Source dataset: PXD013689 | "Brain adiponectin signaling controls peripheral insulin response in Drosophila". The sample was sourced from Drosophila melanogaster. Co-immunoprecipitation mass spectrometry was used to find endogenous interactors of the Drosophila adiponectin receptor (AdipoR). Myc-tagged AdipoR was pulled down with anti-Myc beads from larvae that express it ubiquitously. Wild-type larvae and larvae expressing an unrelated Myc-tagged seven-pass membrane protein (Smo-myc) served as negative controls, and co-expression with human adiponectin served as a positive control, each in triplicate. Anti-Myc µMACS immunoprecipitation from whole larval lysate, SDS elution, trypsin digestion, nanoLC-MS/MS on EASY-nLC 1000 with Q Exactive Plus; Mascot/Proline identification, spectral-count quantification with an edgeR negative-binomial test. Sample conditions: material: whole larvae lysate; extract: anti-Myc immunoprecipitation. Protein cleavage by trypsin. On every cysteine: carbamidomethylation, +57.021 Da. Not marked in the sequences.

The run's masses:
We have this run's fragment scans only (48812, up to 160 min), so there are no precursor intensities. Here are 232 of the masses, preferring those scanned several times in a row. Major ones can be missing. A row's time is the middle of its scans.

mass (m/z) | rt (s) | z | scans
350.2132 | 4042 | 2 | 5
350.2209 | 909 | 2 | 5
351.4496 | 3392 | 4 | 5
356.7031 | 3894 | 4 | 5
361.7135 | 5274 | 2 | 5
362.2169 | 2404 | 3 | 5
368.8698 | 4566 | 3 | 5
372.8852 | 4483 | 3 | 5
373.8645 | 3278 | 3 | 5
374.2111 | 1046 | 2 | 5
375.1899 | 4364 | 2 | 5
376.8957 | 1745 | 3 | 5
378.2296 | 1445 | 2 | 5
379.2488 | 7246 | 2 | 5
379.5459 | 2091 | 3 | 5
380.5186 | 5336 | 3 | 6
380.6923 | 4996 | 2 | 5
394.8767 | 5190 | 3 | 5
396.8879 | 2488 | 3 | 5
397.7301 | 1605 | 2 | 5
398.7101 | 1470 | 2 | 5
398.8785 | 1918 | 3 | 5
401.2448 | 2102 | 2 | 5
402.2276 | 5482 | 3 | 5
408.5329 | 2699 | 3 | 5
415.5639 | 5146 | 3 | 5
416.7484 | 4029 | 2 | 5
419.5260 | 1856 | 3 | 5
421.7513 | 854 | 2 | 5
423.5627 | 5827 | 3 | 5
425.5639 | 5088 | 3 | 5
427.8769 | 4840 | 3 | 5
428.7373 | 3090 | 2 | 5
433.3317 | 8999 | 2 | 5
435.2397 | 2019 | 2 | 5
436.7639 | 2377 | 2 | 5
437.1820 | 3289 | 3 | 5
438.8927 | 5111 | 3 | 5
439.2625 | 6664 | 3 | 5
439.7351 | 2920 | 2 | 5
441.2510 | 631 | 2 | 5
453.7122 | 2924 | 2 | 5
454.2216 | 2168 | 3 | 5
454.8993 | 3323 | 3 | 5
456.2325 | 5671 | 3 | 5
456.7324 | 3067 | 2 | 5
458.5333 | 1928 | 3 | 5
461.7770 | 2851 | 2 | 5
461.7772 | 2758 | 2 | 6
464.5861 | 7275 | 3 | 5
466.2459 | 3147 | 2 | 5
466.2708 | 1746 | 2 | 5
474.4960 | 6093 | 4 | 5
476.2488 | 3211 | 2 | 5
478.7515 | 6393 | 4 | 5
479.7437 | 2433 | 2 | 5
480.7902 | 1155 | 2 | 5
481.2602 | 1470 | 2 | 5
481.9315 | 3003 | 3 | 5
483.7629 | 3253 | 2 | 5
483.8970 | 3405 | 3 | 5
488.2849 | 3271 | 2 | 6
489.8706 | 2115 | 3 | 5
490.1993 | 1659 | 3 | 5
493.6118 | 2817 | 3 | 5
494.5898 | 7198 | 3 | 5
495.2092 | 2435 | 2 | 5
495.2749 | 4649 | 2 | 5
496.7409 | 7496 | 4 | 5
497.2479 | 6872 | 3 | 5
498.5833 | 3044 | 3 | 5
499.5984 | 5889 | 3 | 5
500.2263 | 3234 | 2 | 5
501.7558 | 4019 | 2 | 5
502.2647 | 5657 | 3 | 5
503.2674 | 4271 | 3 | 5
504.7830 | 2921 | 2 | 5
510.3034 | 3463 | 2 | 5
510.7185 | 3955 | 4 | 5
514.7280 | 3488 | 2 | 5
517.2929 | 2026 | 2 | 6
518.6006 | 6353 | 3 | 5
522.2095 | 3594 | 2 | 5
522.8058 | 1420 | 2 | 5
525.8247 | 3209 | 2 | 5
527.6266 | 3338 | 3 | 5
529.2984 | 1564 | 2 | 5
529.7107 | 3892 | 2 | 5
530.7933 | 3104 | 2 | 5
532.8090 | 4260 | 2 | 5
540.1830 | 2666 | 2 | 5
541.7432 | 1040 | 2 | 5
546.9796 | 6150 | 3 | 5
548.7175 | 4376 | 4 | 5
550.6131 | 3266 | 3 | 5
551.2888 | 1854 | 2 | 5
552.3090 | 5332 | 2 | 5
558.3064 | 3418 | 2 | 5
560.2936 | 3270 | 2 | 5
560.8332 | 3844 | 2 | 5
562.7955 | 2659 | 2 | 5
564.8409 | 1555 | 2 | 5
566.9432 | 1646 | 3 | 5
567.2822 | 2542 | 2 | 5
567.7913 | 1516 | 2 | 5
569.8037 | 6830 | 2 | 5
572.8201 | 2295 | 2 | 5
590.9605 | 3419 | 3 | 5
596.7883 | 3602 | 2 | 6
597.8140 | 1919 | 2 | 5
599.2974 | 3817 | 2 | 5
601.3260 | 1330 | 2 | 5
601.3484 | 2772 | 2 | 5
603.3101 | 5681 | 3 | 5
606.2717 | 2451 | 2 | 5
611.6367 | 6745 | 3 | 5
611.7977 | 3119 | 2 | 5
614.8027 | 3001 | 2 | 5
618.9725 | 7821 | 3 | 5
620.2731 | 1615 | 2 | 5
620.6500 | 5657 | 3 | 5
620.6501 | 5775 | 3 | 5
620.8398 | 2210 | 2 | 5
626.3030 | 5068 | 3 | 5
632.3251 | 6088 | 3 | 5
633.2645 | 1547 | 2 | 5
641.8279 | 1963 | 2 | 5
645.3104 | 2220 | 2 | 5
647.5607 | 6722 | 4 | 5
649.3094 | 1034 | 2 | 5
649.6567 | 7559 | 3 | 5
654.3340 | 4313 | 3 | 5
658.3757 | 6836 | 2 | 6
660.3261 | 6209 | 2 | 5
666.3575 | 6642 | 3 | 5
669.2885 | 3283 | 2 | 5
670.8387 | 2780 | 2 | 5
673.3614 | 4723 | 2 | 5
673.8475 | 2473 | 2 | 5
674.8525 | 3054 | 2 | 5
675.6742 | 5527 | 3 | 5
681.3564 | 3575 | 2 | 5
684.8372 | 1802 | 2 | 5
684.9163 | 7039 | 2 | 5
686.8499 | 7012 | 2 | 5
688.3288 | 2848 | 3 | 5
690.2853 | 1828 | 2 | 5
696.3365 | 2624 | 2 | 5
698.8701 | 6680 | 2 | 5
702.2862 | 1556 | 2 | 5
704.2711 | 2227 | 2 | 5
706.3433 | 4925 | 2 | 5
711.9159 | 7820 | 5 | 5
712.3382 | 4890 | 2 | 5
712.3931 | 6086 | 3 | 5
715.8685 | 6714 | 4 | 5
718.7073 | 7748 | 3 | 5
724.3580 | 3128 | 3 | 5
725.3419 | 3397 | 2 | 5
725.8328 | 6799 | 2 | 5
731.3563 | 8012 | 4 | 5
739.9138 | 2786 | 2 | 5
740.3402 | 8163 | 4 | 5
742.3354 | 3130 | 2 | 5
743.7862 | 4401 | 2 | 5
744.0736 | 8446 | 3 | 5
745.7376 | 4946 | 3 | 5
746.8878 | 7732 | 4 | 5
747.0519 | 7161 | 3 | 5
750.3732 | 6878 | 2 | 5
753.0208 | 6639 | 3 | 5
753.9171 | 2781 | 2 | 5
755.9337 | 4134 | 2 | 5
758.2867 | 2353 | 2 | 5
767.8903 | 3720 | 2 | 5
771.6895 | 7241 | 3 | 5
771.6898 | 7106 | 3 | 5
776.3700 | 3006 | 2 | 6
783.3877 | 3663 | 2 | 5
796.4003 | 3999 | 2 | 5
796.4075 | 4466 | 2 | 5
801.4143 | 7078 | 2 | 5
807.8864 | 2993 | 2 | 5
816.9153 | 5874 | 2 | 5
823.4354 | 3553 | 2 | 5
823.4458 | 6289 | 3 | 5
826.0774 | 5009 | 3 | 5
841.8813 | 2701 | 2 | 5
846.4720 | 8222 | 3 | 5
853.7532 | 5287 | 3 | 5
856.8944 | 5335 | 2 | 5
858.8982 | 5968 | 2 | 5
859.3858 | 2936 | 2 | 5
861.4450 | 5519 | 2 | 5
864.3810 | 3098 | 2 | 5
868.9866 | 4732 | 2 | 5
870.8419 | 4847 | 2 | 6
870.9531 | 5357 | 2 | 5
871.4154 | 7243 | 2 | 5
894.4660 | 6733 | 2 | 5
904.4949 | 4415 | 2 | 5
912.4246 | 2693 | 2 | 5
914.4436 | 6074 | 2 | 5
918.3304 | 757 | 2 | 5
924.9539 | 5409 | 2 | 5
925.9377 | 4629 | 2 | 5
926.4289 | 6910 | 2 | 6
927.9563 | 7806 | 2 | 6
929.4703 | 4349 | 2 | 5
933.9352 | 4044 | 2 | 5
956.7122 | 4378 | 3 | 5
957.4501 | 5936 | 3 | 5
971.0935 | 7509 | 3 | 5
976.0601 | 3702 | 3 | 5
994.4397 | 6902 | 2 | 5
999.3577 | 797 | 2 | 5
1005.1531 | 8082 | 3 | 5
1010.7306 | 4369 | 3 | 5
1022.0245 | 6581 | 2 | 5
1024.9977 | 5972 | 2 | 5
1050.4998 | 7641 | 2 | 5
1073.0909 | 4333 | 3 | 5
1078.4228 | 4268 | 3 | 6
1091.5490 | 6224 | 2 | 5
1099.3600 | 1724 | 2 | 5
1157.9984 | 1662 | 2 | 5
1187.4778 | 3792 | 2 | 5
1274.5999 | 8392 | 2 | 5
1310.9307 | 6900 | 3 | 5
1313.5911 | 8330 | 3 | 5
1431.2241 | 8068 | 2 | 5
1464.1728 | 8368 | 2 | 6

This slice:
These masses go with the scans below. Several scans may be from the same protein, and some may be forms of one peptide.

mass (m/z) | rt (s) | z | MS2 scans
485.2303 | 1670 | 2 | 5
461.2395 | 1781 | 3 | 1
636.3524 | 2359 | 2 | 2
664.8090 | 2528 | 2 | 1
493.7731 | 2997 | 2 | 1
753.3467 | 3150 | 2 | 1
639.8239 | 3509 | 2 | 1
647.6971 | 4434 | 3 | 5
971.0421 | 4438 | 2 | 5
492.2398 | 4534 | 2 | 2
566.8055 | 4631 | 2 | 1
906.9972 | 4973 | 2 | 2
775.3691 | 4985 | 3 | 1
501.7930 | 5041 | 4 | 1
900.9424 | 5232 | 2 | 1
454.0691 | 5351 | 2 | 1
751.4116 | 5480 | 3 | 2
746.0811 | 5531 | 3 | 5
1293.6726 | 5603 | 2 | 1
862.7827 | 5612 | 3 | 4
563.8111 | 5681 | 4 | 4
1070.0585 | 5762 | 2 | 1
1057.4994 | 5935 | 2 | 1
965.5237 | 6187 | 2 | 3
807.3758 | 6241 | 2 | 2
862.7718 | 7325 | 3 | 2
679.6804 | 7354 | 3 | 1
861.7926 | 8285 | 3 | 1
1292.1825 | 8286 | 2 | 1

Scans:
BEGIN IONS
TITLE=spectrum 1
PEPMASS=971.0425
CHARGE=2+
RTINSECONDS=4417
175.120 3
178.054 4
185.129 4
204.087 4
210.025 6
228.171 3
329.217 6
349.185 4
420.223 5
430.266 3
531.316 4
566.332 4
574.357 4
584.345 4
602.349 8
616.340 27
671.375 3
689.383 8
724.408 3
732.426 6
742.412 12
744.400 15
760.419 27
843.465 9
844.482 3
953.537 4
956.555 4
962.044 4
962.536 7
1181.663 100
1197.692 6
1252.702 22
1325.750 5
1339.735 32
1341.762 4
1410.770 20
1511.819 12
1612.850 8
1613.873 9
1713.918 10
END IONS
Peak identities:
y1	175.120
b2	228.171
b3	329.217
y3	349.185
y4	420.223
b4	430.266
b5	531.316
internal-PQLVQ	566.332
a6	574.357
b6-18	584.345
b6	602.349
y6	616.340
b7-18	671.375
b7	689.383
a8	732.426
b8-18	742.412
y7	744.400
b8	760.419
y8	843.465
y9	956.555
prec-18^2	962.044
prec-17^2	962.536
y11	1181.663
b12	1197.692
y12	1252.702
b13	1325.750
y13	1339.735
y14	1410.770
y15	1511.819
y16	1612.850
y17	1713.918
Proposed peptide: KVTTTASAPQLVQPVASSR - near certain
From: Fondue, isoform B (fon, Q9VIX7)

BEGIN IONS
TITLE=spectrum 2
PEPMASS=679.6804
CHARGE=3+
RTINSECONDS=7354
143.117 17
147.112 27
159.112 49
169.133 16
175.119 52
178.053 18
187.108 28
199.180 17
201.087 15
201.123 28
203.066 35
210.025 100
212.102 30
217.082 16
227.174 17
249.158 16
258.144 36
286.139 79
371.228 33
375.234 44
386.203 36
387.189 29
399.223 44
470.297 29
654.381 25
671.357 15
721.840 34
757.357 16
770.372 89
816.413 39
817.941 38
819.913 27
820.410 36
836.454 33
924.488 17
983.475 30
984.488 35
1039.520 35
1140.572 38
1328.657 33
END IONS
Peak identities:
y1	175.119
a3	258.144
b3	286.139
a4	371.228
b4	399.223
y12^2	721.840
y13^2	770.372
y14^2	819.913
y14^2 isotope	820.410
y7	924.488
y8	1039.520
y9	1140.572
y11	1328.657
Proposed peptide: N[Deamidated]GLLVPNSTTDEELQHLR - very likely
From: Eukaryotic translation initiation factor 6 (eIF6, P56538)

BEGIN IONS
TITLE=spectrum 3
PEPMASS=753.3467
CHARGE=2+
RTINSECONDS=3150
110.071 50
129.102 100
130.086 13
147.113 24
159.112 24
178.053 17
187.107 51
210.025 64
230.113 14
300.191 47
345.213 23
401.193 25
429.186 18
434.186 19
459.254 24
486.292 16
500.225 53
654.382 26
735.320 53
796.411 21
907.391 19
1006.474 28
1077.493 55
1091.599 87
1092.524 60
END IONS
Peak identities:
Imm-H	110.071
y1-18	129.102
y1-17	130.086
y1	147.113
y2-17	187.107
a4	401.193
b4	429.186
y4	434.186
b5	500.225
y7	735.320
y9	907.391
y10	1006.474
y11	1077.493
Proposed peptide: AGYHAVTASVDDN[Deamidated]GK - likely
From: Fondue, isoform B (fon, Q9VIX7), if the peptide is right

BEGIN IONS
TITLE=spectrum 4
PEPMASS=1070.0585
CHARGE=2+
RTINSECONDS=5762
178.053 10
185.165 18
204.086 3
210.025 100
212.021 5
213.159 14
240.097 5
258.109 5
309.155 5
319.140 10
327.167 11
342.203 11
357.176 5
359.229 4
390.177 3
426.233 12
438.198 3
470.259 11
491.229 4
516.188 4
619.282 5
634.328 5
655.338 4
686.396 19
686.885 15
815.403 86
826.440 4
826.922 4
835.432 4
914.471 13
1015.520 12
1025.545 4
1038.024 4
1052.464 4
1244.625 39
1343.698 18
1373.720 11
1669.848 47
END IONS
Peak identities:
a2	185.165
b2	213.159
internal-EQ-18	240.097
internal-EQ	258.109
internal-QPT-18	309.155
y2	319.140
internal-QPT	327.167
b3	342.203
internal-VEQ	357.176
y3	390.177
internal-PTQV	426.233
b4	470.259
y4	491.229
y5	619.282
internal-PVQTAH	634.328
internal-PTQVTQ	655.338
y7	815.403
y15-17^2	826.922
y15^2	835.432
y8	914.471
y9	1015.520
y11	1244.625
y12	1343.698
y15	1669.848
Proposed peptide: IVEQPTQVTQTVPVQTAHY - near certain
From: Fondue, isoform B (fon, Q9VIX7)

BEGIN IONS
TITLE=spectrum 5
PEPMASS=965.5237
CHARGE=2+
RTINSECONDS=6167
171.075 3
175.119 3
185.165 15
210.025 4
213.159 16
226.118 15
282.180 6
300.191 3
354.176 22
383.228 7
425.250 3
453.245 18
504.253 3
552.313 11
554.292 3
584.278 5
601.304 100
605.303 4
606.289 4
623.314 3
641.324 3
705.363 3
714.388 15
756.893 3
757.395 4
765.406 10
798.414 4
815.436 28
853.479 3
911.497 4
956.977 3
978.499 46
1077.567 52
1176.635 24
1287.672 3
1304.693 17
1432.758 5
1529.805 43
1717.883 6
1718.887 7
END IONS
Peak identities:
y1	175.119
a2	185.165
b2	213.159
internal-PQ	226.118
b3-18	282.180
b3	300.191
internal-PQQ	354.176
b4-18	383.228
internal-PQQV	453.245
y5	504.253
internal-PQQVV	552.313
y6-17	584.278
y6	601.304
y7	714.388
y14-17^2	756.893
y14-17^2 isotope	757.395
y14^2	765.406
y8-17	798.414
y8	815.436
b8	853.479
y9	978.499
y10	1077.567
y11	1176.635
y12-17	1287.672
y12	1304.693
y13	1432.758
y14	1529.805
y16	1717.883
y16 isotope	1718.887
Proposed peptide: IVSTPQQVVYTIPGGSQR - near certain
From: Fondue, isoform B (fon, Q9VIX7)

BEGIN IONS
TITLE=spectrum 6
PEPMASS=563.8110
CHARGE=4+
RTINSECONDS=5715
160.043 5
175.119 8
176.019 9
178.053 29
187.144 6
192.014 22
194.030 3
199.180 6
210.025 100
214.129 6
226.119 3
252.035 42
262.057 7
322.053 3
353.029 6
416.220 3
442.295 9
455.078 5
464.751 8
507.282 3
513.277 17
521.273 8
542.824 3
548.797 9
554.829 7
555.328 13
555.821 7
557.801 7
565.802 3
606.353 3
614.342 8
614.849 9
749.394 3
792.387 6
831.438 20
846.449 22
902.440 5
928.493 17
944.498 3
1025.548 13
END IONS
Peak identities:
b2	214.129
y7^2	416.220
y8^2	464.751
b9^2	507.282
y9^2	513.277
b10-18^2	548.797
b10^2	557.801
b11^2	614.342
b11^2 isotope	614.849
y7	831.438
y8	928.493
y9	1025.548
Proposed peptide: GRP[Oxidation]KAPQVYTIPPPKEQMAK - long shot; else GRPKAP[Oxidation]QVYTIPPPKEQMAK - long shot
Too few site-determining ions to place the modification firmly.

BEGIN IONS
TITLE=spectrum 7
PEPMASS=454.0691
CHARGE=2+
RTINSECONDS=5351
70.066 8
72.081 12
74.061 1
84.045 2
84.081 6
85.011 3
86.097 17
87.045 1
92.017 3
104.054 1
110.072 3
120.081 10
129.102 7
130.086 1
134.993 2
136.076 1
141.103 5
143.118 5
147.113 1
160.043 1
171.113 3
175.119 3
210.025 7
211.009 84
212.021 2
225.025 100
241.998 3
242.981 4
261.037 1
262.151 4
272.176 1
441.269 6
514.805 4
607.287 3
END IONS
Peak identities: -
Proposed peptide: unassigned

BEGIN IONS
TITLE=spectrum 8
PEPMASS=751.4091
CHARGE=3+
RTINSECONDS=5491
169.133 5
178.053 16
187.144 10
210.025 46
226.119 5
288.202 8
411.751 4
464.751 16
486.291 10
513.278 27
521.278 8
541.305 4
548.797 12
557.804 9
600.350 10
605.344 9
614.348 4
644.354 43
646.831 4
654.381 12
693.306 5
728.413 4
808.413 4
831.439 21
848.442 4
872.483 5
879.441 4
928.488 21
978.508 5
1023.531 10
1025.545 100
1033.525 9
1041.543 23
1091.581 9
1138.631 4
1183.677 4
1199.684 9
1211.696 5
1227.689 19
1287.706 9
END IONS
Peak identities:
internal-PQ	226.119
y8^2	464.751
y9^2	513.278
b10-18^2	548.797
b10^2	557.804
b11^2	614.348
y7	831.439
y8	928.488
y9	1025.545
y10	1138.631
a11	1199.684
b11	1227.689
Proposed peptide: GRP[Oxidation]KAPQVYTIPPPKEQMAK - long shot; else GRPKAP[Oxidation]QVYTIPPPKEQMAK - long shot
Too few site-determining ions to place the modification firmly.

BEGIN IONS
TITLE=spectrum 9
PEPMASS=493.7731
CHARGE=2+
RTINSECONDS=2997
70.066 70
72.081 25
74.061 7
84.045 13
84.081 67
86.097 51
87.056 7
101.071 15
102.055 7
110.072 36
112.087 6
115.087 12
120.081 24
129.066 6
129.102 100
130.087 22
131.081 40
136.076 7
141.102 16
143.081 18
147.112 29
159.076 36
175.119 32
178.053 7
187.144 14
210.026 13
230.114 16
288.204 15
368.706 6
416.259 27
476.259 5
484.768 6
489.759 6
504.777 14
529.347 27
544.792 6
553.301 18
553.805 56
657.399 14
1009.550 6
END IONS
Peak identities:
Imm-Q-17	84.045
Imm-L/I	86.097
Imm-N	87.056
a2	101.071
Imm-R-17	112.087
b2	129.066
y1	175.119
y2	288.204
y3	416.259
prec-18^2	484.768
y4	529.347
y5	657.399
Proposed peptide: AGSNQLQLR - near certain
From: Protein vav (Vav, Q9NHV9)

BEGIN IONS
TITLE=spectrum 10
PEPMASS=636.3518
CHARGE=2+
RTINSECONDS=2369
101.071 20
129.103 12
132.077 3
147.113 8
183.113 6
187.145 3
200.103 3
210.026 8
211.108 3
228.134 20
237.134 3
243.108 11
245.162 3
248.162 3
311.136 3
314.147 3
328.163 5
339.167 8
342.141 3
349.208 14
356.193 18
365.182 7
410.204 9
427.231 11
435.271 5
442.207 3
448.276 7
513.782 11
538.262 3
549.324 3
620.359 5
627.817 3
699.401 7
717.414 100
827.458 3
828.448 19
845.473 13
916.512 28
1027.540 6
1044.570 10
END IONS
Peak identities:
Imm-Q	101.071
y1-18	129.103
y1	147.113
internal-QA	200.103
b2-17	211.108
b2	228.134
internal-NQ	243.108
y2	248.162
internal-NQA	314.147
internal-QAQ	328.163
b3-17	339.167
y3	349.208
b3	356.193
b4-17	410.204
b4	427.231
internal-NQAQ	442.207
y4	448.276
y10-18^2	513.782
b5-17	538.262
y5	549.324
y6	620.359
y7-18	699.401
y7	717.414
y8-18	827.458
y8-17	828.448
y8	845.473
y9	916.512
y10-17	1027.540
y10	1044.570
Proposed peptide: LNQAQPATVTTK - near certain
From: Eukaryotic translation initiation factor 6 (eIF6, P56538)

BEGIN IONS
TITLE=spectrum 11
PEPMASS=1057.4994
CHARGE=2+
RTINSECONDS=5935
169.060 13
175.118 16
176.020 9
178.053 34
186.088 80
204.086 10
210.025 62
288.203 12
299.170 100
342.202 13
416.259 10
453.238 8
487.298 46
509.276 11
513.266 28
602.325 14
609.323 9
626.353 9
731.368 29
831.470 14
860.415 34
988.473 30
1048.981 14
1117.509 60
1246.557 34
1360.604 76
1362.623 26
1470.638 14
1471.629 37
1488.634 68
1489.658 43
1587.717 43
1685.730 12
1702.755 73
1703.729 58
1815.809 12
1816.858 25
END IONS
Peak identities:
b2-17	169.060
y1	175.118
b2	186.088
y2	288.203
b3	299.170
internal-LLD	342.202
y3	416.259
y4	487.298
b5-18	509.276
y5	602.325
b6-17	609.323
b6	626.353
y6	731.368
y7	860.415
y8	988.473
prec-17^2	1048.981
y9	1117.509
y10	1246.557
y11	1360.604
y12-18	1470.638
y12-17	1471.629
y12	1488.634
y13	1587.717
y14-17	1685.730
y14	1702.755
y15	1815.809
Proposed peptide: GQLLDVQNEEQEEDAQIR - near certain
From: Peroxisomal leader peptide-processing protease (Dmel\CG3589, Q9W106)

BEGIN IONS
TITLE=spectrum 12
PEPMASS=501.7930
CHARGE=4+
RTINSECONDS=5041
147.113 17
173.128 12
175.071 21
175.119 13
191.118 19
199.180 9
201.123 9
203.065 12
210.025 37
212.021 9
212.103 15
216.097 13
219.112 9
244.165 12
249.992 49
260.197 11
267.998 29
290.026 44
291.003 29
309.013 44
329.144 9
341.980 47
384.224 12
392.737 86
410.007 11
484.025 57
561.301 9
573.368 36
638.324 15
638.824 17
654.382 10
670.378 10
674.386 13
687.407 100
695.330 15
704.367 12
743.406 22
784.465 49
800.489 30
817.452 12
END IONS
Peak identities: -
Proposed peptide: no confident match

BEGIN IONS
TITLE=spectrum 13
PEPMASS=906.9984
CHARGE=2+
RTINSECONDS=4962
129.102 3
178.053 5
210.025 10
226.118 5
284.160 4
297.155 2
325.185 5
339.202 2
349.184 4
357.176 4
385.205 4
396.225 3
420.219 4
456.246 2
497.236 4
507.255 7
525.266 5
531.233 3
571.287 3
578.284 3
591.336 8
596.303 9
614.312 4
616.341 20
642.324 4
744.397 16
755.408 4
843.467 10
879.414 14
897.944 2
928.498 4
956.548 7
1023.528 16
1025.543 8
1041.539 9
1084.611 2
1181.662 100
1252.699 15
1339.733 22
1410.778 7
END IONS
Compared with scan 1, this peptide measures about 128.09 Da lighter. Shared peaks include scan 1's y6, y7, y8, y9, y11, y12, y13 and y14.
Peak identities:
internal-PQ	226.118
b3-18	284.160
internal-APQ	297.155
internal-VQP	325.185
internal-PQL	339.202
y3	349.184
b4-18	385.205
internal-QPVA	396.225
y4	420.219
b5-18	456.246
y11^2	591.336
b7-18	614.312
y6	616.341
y7	744.397
y8	843.467
y9	956.548
y10	1084.611
y11	1181.662
y12	1252.699
y13	1339.733
y14	1410.778
Proposed peptide: VTTTASAPQLVQPVASSR - near certain
From: Fondue, isoform B (fon, Q9VIX7)

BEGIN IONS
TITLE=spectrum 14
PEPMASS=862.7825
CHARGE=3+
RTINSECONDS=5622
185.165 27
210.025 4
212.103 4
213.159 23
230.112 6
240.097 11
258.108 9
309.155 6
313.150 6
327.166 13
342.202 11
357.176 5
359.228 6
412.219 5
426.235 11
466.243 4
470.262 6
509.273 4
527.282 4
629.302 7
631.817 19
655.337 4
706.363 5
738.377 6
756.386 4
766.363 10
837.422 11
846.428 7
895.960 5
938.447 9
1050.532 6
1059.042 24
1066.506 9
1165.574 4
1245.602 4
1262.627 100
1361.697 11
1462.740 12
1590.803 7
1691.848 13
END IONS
Compared with scan 4, this peptide measures about 447.22 Da heavier. Recurring here: that scan's b2, b3 and b4. Shifted by that mass: scan 4's y2 to 766.363 (y5 here), y4 to 938.447 (y7 here), y5 to 1066.506 (y8 here), y7 to 1262.627 (y10 here), y8 to 1361.697 (y11 here).
Peak identities:
a2	185.165
internal-TQ-18	212.103
b2	213.159
internal-TQ	230.112
internal-EQ-18	240.097
internal-EQ	258.108
internal-QPT-18	309.155
internal-QPT	327.166
b3	342.202
internal-VEQ	357.176
internal-PTQV	426.235
y3	466.243
b4	470.262
internal-PTQVT	527.282
y4	629.302
y10^2	631.817
internal-PTQVTQ	655.337
y5	766.363
y14-18^2	837.422
y14^2	846.428
y15^2	895.960
y7	938.447
y18-17^2	1050.532
y18^2	1059.042
y8	1066.506
y9	1165.574
y10-17	1245.602
y10	1262.627
y11	1361.697
y12	1462.740
y13	1590.803
y14	1691.848
Proposed peptide: IVEQPTQVTQTVPVQTAHYYQR - near certain
From: Fondue, isoform B (fon, Q9VIX7)

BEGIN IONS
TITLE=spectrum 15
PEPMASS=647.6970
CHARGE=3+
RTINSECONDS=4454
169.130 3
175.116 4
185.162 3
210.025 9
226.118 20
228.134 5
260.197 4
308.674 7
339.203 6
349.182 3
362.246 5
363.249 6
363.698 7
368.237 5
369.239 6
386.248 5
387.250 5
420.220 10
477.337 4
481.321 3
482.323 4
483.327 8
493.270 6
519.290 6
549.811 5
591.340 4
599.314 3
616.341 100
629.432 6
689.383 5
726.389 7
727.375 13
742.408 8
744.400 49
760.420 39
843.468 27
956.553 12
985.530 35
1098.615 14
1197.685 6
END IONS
The same neutral mass as scan 1, at another charge. Shared peaks include that scan's b8, b12, y3, y4, y6, y7, y8 and y9.
Peak identities:
internal-PQ	226.118
internal-VQ	228.134
y6^2	308.674
internal-PQL	339.203
y3	349.182
y7-18^2	363.698
y4	420.220
b10^2	493.270
y5	519.290
b11^2	549.811
y11^2	591.340
y6-17	599.314
y6	616.341
b7	689.383
y7-18	726.389
y7-17	727.375
b8-18	742.408
y7	744.400
b8	760.420
y8	843.468
y9	956.553
b10	985.530
b11	1098.615
b12	1197.685
Proposed peptide: KVTTTASAPQLVQPVASSR - near certain
From: Fondue, isoform B (fon, Q9VIX7)

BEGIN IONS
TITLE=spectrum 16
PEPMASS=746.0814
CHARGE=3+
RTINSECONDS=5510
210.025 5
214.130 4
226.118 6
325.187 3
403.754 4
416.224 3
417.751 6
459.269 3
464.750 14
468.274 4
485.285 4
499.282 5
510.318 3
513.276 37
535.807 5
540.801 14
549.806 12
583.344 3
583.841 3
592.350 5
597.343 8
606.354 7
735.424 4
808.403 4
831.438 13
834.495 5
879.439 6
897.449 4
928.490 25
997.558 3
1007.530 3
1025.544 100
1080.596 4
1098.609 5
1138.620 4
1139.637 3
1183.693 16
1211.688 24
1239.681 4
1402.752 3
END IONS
Peak identities:
b2	214.130
internal-PQ	226.118
internal-PQV	325.187
y7^2	416.224
b8^2	417.751
y8^2	464.750
b9^2	499.282
b5	510.318
y9^2	513.276
b10-18^2	540.801
b10^2	549.806
b11-18^2	597.343
b11^2	606.354
b7	735.424
y7	831.438
b8	834.495
y8	928.490
b9	997.558
y9-18	1007.530
y9	1025.544
b10-18	1080.596
b10	1098.609
y10	1138.620
a11	1183.693
b11	1211.688
y11	1239.681
y12	1402.752
Proposed peptide: GRPKAPQVYTIPPPKEQMAK - very likely

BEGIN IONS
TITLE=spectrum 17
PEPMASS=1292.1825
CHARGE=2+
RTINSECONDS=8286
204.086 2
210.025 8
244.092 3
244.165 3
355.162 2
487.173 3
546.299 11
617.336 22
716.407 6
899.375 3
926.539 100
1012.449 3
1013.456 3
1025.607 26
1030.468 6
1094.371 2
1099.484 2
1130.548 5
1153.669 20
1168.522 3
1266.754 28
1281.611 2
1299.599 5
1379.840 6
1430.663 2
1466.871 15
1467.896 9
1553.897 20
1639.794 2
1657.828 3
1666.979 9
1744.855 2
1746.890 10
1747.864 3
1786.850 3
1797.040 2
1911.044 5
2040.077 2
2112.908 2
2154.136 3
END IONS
Peak identities:
internal-QD	244.092
y5	546.299
y6	617.336
y7	716.407
b8-18	899.375
y9	926.539
b9-18	1012.449
b9-18 isotope	1013.456
y10	1025.607
b9	1030.468
b10-18	1099.484
y11	1153.669
y12	1266.754
b12-18	1299.599
y13	1379.840
y14	1466.871
y15	1553.897
b15	1657.828
y16	1666.979
y18	1911.044
y20	2154.136
Proposed peptide: TSIQDQDELSSLLQVPLVAGTVNR - near certain
From: Eukaryotic translation initiation factor 6 (eIF6, P56538)

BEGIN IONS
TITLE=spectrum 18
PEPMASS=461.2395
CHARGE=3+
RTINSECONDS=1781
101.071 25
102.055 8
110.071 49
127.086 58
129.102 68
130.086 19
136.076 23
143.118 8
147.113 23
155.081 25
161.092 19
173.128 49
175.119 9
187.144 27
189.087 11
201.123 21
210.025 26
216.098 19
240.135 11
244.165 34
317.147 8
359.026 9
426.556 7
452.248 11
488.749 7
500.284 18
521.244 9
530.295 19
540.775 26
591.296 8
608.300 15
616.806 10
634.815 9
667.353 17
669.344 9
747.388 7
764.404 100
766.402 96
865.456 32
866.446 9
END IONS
Peak identities:
Imm-Q	101.071
Imm-H	110.071
y1-18	129.102
y1-17	130.086
y1	147.113
internal-ST-28	161.092
a2	173.128
internal-ST	189.087
b2	201.123
internal-SQ	216.098
y2	244.165
internal-TSQ	317.147
y9-17^2	488.749
internal-PHGQT	521.244
y5	530.295
y10^2	540.775
y11^2	591.296
y12^2	634.815
y6	667.353
y7	764.404
y8	865.456
Proposed peptide: LSTSQTPHGQTPK - near certain
From: carnitine O-palmitoyltransferase (whd, Q9V3K9)

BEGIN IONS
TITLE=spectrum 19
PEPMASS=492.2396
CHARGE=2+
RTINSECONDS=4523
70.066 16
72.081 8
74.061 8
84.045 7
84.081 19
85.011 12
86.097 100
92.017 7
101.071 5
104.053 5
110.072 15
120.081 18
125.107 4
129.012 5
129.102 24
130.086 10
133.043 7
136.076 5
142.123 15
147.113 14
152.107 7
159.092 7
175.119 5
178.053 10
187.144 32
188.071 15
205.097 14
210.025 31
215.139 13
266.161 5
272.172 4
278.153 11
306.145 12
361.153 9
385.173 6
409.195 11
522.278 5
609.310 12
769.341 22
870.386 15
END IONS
Peak identities:
Imm-T	74.061
Imm-K-17	84.081
Imm-L/I	86.097
Imm-M	104.053
y1-18	129.102
y1-17	130.086
Imm-C(cam)	133.043
y1	147.113
a2	187.144
b2	215.139
y2	278.153
internal-CSL	361.153
y6^2	385.173
y3	409.195
y4	522.278
y5	609.310
y6	769.341
y7	870.386
Proposed peptide: LTCSLMMK - near certain
From: Small ribosomal subunit protein uS7A (RpS5a, Q24186)

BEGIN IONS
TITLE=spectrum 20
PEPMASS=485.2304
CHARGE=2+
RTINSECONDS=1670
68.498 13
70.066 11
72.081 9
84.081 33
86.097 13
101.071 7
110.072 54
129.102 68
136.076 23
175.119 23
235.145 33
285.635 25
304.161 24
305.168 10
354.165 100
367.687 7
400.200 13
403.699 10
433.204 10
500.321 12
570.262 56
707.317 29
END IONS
Peak identities:
Imm-V	72.081
Imm-H	110.072
Imm-Y	136.076
y1	175.119
a2	235.145
y4^2	285.635
y2	304.161
y5^2	354.165
b3	400.200
y6^2	403.699
y3	433.204
y4	570.262
y5	707.317
Proposed peptide: YVHHEER - near certain
From: Fondue, isoform B (fon, Q9VIX7)

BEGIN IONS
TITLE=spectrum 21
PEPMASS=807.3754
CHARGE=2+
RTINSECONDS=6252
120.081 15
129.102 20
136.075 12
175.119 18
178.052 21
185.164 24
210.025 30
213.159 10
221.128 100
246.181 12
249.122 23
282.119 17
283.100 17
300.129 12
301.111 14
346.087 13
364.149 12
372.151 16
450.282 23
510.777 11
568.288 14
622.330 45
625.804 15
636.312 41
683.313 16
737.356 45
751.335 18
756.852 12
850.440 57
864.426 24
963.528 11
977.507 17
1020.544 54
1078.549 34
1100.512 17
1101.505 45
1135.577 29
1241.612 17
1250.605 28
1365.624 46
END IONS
Peak identities: -
Proposed peptide: not identified

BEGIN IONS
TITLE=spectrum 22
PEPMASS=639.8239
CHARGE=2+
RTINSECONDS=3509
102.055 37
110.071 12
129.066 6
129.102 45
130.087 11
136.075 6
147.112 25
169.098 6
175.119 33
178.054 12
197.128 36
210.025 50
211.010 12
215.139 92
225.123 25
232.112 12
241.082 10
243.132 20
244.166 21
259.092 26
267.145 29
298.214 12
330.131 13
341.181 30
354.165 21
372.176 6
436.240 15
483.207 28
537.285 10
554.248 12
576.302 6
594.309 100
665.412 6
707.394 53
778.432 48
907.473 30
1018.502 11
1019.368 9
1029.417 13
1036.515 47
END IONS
Peak identities:
a1	102.055
y1-18	129.102
y1-17	130.087
y1	147.112
a2	215.139
b2-18	225.123
internal-EE-18	241.082
b2	243.132
internal-EE	259.092
internal-EEA	330.131
b3-18	354.165
b3	372.176
y4	436.240
b4-18	483.207
y5	537.285
b5-18	554.248
y6-18	576.302
y6	594.309
y7	707.394
y8	778.432
y9	907.473
y10-18	1018.502
y10	1036.515
Proposed peptide: EIEEAIGTTTSK - near certain
From: GH05102p (CT10168, Q9VR44)

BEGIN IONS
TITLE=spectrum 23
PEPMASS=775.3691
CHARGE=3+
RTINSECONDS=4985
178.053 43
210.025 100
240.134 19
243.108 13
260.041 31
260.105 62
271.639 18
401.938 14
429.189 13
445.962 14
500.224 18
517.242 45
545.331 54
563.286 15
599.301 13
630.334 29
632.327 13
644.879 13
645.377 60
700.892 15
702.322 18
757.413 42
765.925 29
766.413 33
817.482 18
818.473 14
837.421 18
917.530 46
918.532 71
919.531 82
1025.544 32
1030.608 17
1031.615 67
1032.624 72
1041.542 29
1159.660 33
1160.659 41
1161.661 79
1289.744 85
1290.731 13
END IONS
Peak identities:
y2	243.108
b4	429.189
b5	500.224
b6	599.301
y8	837.421
Proposed peptide: AGYHAVTASVDDN[Deamidated]GKIGTHSVHS - toss-up
From: Fondue, isoform B (fon, Q9VIX7), if the peptide is right

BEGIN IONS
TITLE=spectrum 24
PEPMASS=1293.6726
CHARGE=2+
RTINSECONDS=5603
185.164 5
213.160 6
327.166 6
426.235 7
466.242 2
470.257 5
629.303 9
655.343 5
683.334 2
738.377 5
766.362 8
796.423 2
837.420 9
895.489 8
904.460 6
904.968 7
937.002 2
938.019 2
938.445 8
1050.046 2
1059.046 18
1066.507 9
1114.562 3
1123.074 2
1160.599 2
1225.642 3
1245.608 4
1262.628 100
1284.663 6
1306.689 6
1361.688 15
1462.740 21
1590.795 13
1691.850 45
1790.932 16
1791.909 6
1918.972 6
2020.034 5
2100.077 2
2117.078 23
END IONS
Same neutral mass as scan 14, in a different charge state and at about the same time. The peaks in common include scan 14's y7, y8, y10, y11, y12, y13, y14 and y18^2.
Peak identities:
a2	185.164
b2	213.160
internal-QPT	327.166
internal-PTQV	426.235
y3	466.242
b4	470.257
y4	629.303
internal-PTQVTQ	655.343
y5	766.362
b7	796.423
y14-18^2	837.420
b8	895.489
y7	938.445
y18-18^2	1050.046
y18^2	1059.046
y8	1066.507
y19-17^2	1114.562
y19^2	1123.074
b11	1225.642
y10-17	1245.608
y10	1262.628
prec-18^2	1284.663
b12-18	1306.689
y11	1361.688
y12	1462.740
y13	1590.795
y14	1691.850
y15	1790.932
y16	1918.972
y17	2020.034
y18-17	2100.077
y18	2117.078
Proposed peptide: IVEQPTQVTQTVPVQTAHYYQR - near certain
From: Fondue, isoform B (fon, Q9VIX7)

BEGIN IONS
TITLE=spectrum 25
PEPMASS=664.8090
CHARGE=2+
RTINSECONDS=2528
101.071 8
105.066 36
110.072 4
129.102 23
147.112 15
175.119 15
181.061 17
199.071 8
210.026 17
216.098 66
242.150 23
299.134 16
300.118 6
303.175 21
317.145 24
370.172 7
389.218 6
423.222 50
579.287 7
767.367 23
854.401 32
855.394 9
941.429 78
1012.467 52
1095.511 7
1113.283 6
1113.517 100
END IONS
Peak identities:
Imm-Q	101.071
y1	175.119
b2-17	199.071
b2	216.098
b3-18	299.134
b3-17	300.118
y2	303.175
b3	317.145
b4-18	370.172
y4	579.287
y6	767.367
y7	854.401
y8	941.429
y9	1012.467
y10-18	1095.511
y10	1113.517
Proposed peptide: SQTASSTSFEQR - near certain
From: Protein vav (Vav, Q9NHV9)

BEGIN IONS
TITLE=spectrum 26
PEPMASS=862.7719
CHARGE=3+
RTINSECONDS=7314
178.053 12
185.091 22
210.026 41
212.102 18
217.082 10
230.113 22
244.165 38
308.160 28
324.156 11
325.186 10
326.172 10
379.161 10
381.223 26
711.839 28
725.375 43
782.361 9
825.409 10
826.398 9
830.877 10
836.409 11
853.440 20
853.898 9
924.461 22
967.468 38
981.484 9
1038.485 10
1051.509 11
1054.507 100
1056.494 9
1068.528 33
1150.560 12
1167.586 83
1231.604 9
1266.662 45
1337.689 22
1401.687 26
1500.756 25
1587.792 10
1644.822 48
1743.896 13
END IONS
Peak identities:
b2-18	212.102
b2	230.113
y2	244.165
b3-18	325.186
b3-17	326.172
internal-GSYA	379.161
y3	381.223
y7	725.375
b8-18	825.409
b8-17	826.398
y8-17	836.409
y8	853.440
y9	967.468
b10-18	981.484
y10	1054.507
b11-18	1068.528
y11-17	1150.560
y11	1167.586
b12-18	1231.604
y12	1266.662
y13	1337.689
b14-18	1401.687
y14	1500.756
y15	1587.792
y16	1644.822
y17	1743.896
Proposed peptide: QTIADNSLVGSYAVLSNQGGMVHPK - near certain
From: Eukaryotic translation initiation factor 6 (eIF6, P56538)

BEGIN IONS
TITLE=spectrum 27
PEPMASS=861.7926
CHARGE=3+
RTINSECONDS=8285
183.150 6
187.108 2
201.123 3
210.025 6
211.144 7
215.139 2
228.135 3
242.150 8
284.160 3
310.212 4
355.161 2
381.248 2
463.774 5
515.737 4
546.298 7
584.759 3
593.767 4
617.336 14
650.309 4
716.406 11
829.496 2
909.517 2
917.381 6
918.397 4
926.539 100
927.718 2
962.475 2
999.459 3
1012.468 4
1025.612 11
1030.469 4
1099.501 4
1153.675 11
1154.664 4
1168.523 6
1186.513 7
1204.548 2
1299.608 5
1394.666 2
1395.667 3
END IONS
The same neutral mass as scan 17, at another charge and at about the same time. Recurring here: scan 17's b9, y5, y6, y7, y9, y10 and y11.
Peak identities:
internal-PL-28	183.150
internal-SI	201.123
internal-PL	211.144
internal-QV	228.135
internal-IQ	242.150
b3-18	284.160
internal-VPL	310.212
internal-PLVA	381.248
y9^2	463.774
y5	546.298
y6	617.336
y7	716.406
y8	829.496
y9-17	909.517
b8	917.381
y9	926.539
b9-18	1012.468
y10	1025.612
b9	1030.469
b10-18	1099.501
y11	1153.675
b11-18	1186.513
b11	1204.548
b12-18	1299.608
Proposed peptide: TSIQDQDELSSLLQVPLVAGTVNR - very likely
From: Eukaryotic translation initiation factor 6 (eIF6, P56538)

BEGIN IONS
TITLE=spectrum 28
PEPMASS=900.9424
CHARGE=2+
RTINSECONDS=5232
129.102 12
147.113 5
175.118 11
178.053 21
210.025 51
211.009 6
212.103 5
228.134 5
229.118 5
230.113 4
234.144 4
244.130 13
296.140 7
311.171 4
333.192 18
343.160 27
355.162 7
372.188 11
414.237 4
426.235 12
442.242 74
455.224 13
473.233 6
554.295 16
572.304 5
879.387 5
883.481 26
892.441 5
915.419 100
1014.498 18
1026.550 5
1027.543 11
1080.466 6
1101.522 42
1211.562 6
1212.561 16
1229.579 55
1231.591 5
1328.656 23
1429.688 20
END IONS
Peak identities:
y1	175.118
internal-QT-18	212.103
internal-VQ	228.134
internal-QT	230.113
b3	244.130
b4-17	355.162
b4	372.188
internal-VQSV	414.237
b5-18	455.224
b5	473.233
b6-18	554.295
b6	572.304
prec-17^2	892.441
y7	915.419
y8	1014.498
y9	1101.522
y10-18	1211.562
y10-17	1212.561
y10	1229.579
y11	1328.656
y12	1429.688
Proposed peptide: SGVQTVQSVPTSEYYR - near certain
From: Fondue, isoform B (fon, Q9VIX7)

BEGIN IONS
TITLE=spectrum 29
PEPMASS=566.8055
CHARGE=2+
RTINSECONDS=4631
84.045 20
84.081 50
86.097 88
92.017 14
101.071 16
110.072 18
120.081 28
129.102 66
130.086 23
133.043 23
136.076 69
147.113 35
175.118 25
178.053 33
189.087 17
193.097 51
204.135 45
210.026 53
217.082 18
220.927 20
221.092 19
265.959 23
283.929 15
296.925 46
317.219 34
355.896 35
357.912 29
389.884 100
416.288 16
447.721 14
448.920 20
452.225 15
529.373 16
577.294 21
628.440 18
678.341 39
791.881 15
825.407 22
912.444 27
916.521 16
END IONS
Peak identities:
Imm-Q-17	84.045
Imm-K-17	84.081
Imm-L/I	86.097
Imm-Q	101.071
y1-18	129.102
y1-17	130.086
Imm-C(cam)	133.043
y1	147.113
a2	189.087
y2	204.135
b2	217.082
y3	317.219
y4	416.288
y5	529.373
y6	628.440
b8-17	912.444
y8	916.521
Proposed peptide: TDCQVLVIGK - near certain
From: Protein vav (Vav, Q9NHV9)

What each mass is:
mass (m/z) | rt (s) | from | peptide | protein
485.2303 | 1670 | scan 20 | YVHHEER | fon
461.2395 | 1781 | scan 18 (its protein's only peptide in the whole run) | LSTSQTPHGQTPK | whd (rests on one peptide)
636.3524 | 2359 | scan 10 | LNQAQPATVTTK | eIF6
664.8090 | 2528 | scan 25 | SQTASSTSFEQR | Vav
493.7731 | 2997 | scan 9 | AGSNQLQLR | Vav
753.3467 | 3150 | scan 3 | AGYHAVTASVDDN[Deamidated]GK (uncertain) | fon, if the peptide is right
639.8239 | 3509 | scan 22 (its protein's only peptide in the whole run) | EIEEAIGTTTSK | GH05102p (Q9VR44) (rests on one peptide)
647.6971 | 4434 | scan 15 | KVTTTASAPQLVQPVASSR | fon
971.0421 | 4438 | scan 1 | KVTTTASAPQLVQPVASSR | fon
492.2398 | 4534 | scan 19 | LTCSLMMK | RpS5a
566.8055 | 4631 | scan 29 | TDCQVLVIGK | Vav
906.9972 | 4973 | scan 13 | VTTTASAPQLVQPVASSR | fon
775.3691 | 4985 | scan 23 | AGYHAVTASVDDN[Deamidated]GKIGTHSVHS (uncertain) | fon, if the peptide is right
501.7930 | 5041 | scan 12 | unlabelled | -
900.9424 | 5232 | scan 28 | SGVQTVQSVPTSEYYR | fon
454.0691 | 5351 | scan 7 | unlabelled | -
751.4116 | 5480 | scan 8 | GRP[Oxidation]KAPQVYTIPPPKEQMAK (only a guess) | -
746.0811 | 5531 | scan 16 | GRPKAPQVYTIPPPKEQMAK | -
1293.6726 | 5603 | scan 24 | IVEQPTQVTQTVPVQTAHYYQR | fon
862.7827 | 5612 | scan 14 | IVEQPTQVTQTVPVQTAHYYQR | fon
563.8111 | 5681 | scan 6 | GRP[Oxidation]KAPQVYTIPPPKEQMAK (only a guess) | -
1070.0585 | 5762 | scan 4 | IVEQPTQVTQTVPVQTAHY | fon
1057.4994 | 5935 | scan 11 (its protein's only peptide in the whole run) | GQLLDVQNEEQEEDAQIR | Peroxisomal leader peptide-processing protease (Q9W106) (rests on one peptide)
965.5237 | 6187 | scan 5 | IVSTPQQVVYTIPGGSQR | fon
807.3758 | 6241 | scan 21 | unlabelled | -
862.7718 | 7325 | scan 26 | QTIADNSLVGSYAVLSNQGGMVHPK | eIF6
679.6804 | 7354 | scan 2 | N[Deamidated]GLLVPNSTTDEELQHLR | eIF6
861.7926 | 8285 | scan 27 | TSIQDQDELSSLLQVPLVAGTVNR | eIF6
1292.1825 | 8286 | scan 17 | TSIQDQDELSSLLQVPLVAGTVNR | eIF6

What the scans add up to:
- Scans 1, 4, 5, 13, 14, 15, 20, 24 and 28: 7 peptides of Fondue, isoform B (fon, Q9VIX7). These scans cover residues 221-236 and 240-305 of its 577 residues. Scans 3 and 23 may belong here too.
- Scans 2, 10, 17, 26 and 27: 4 peptides of Eukaryotic translation initiation factor 6 (eIF6, P56538). These scans cover residues 68-85, 140-188 and 224-235 of its 245 residues.
- Scans 9, 25 and 29: 3 peptides of Protein vav (Vav, Q9NHV9). These scans cover residues 206-217 and 741-759 of its 793 residues.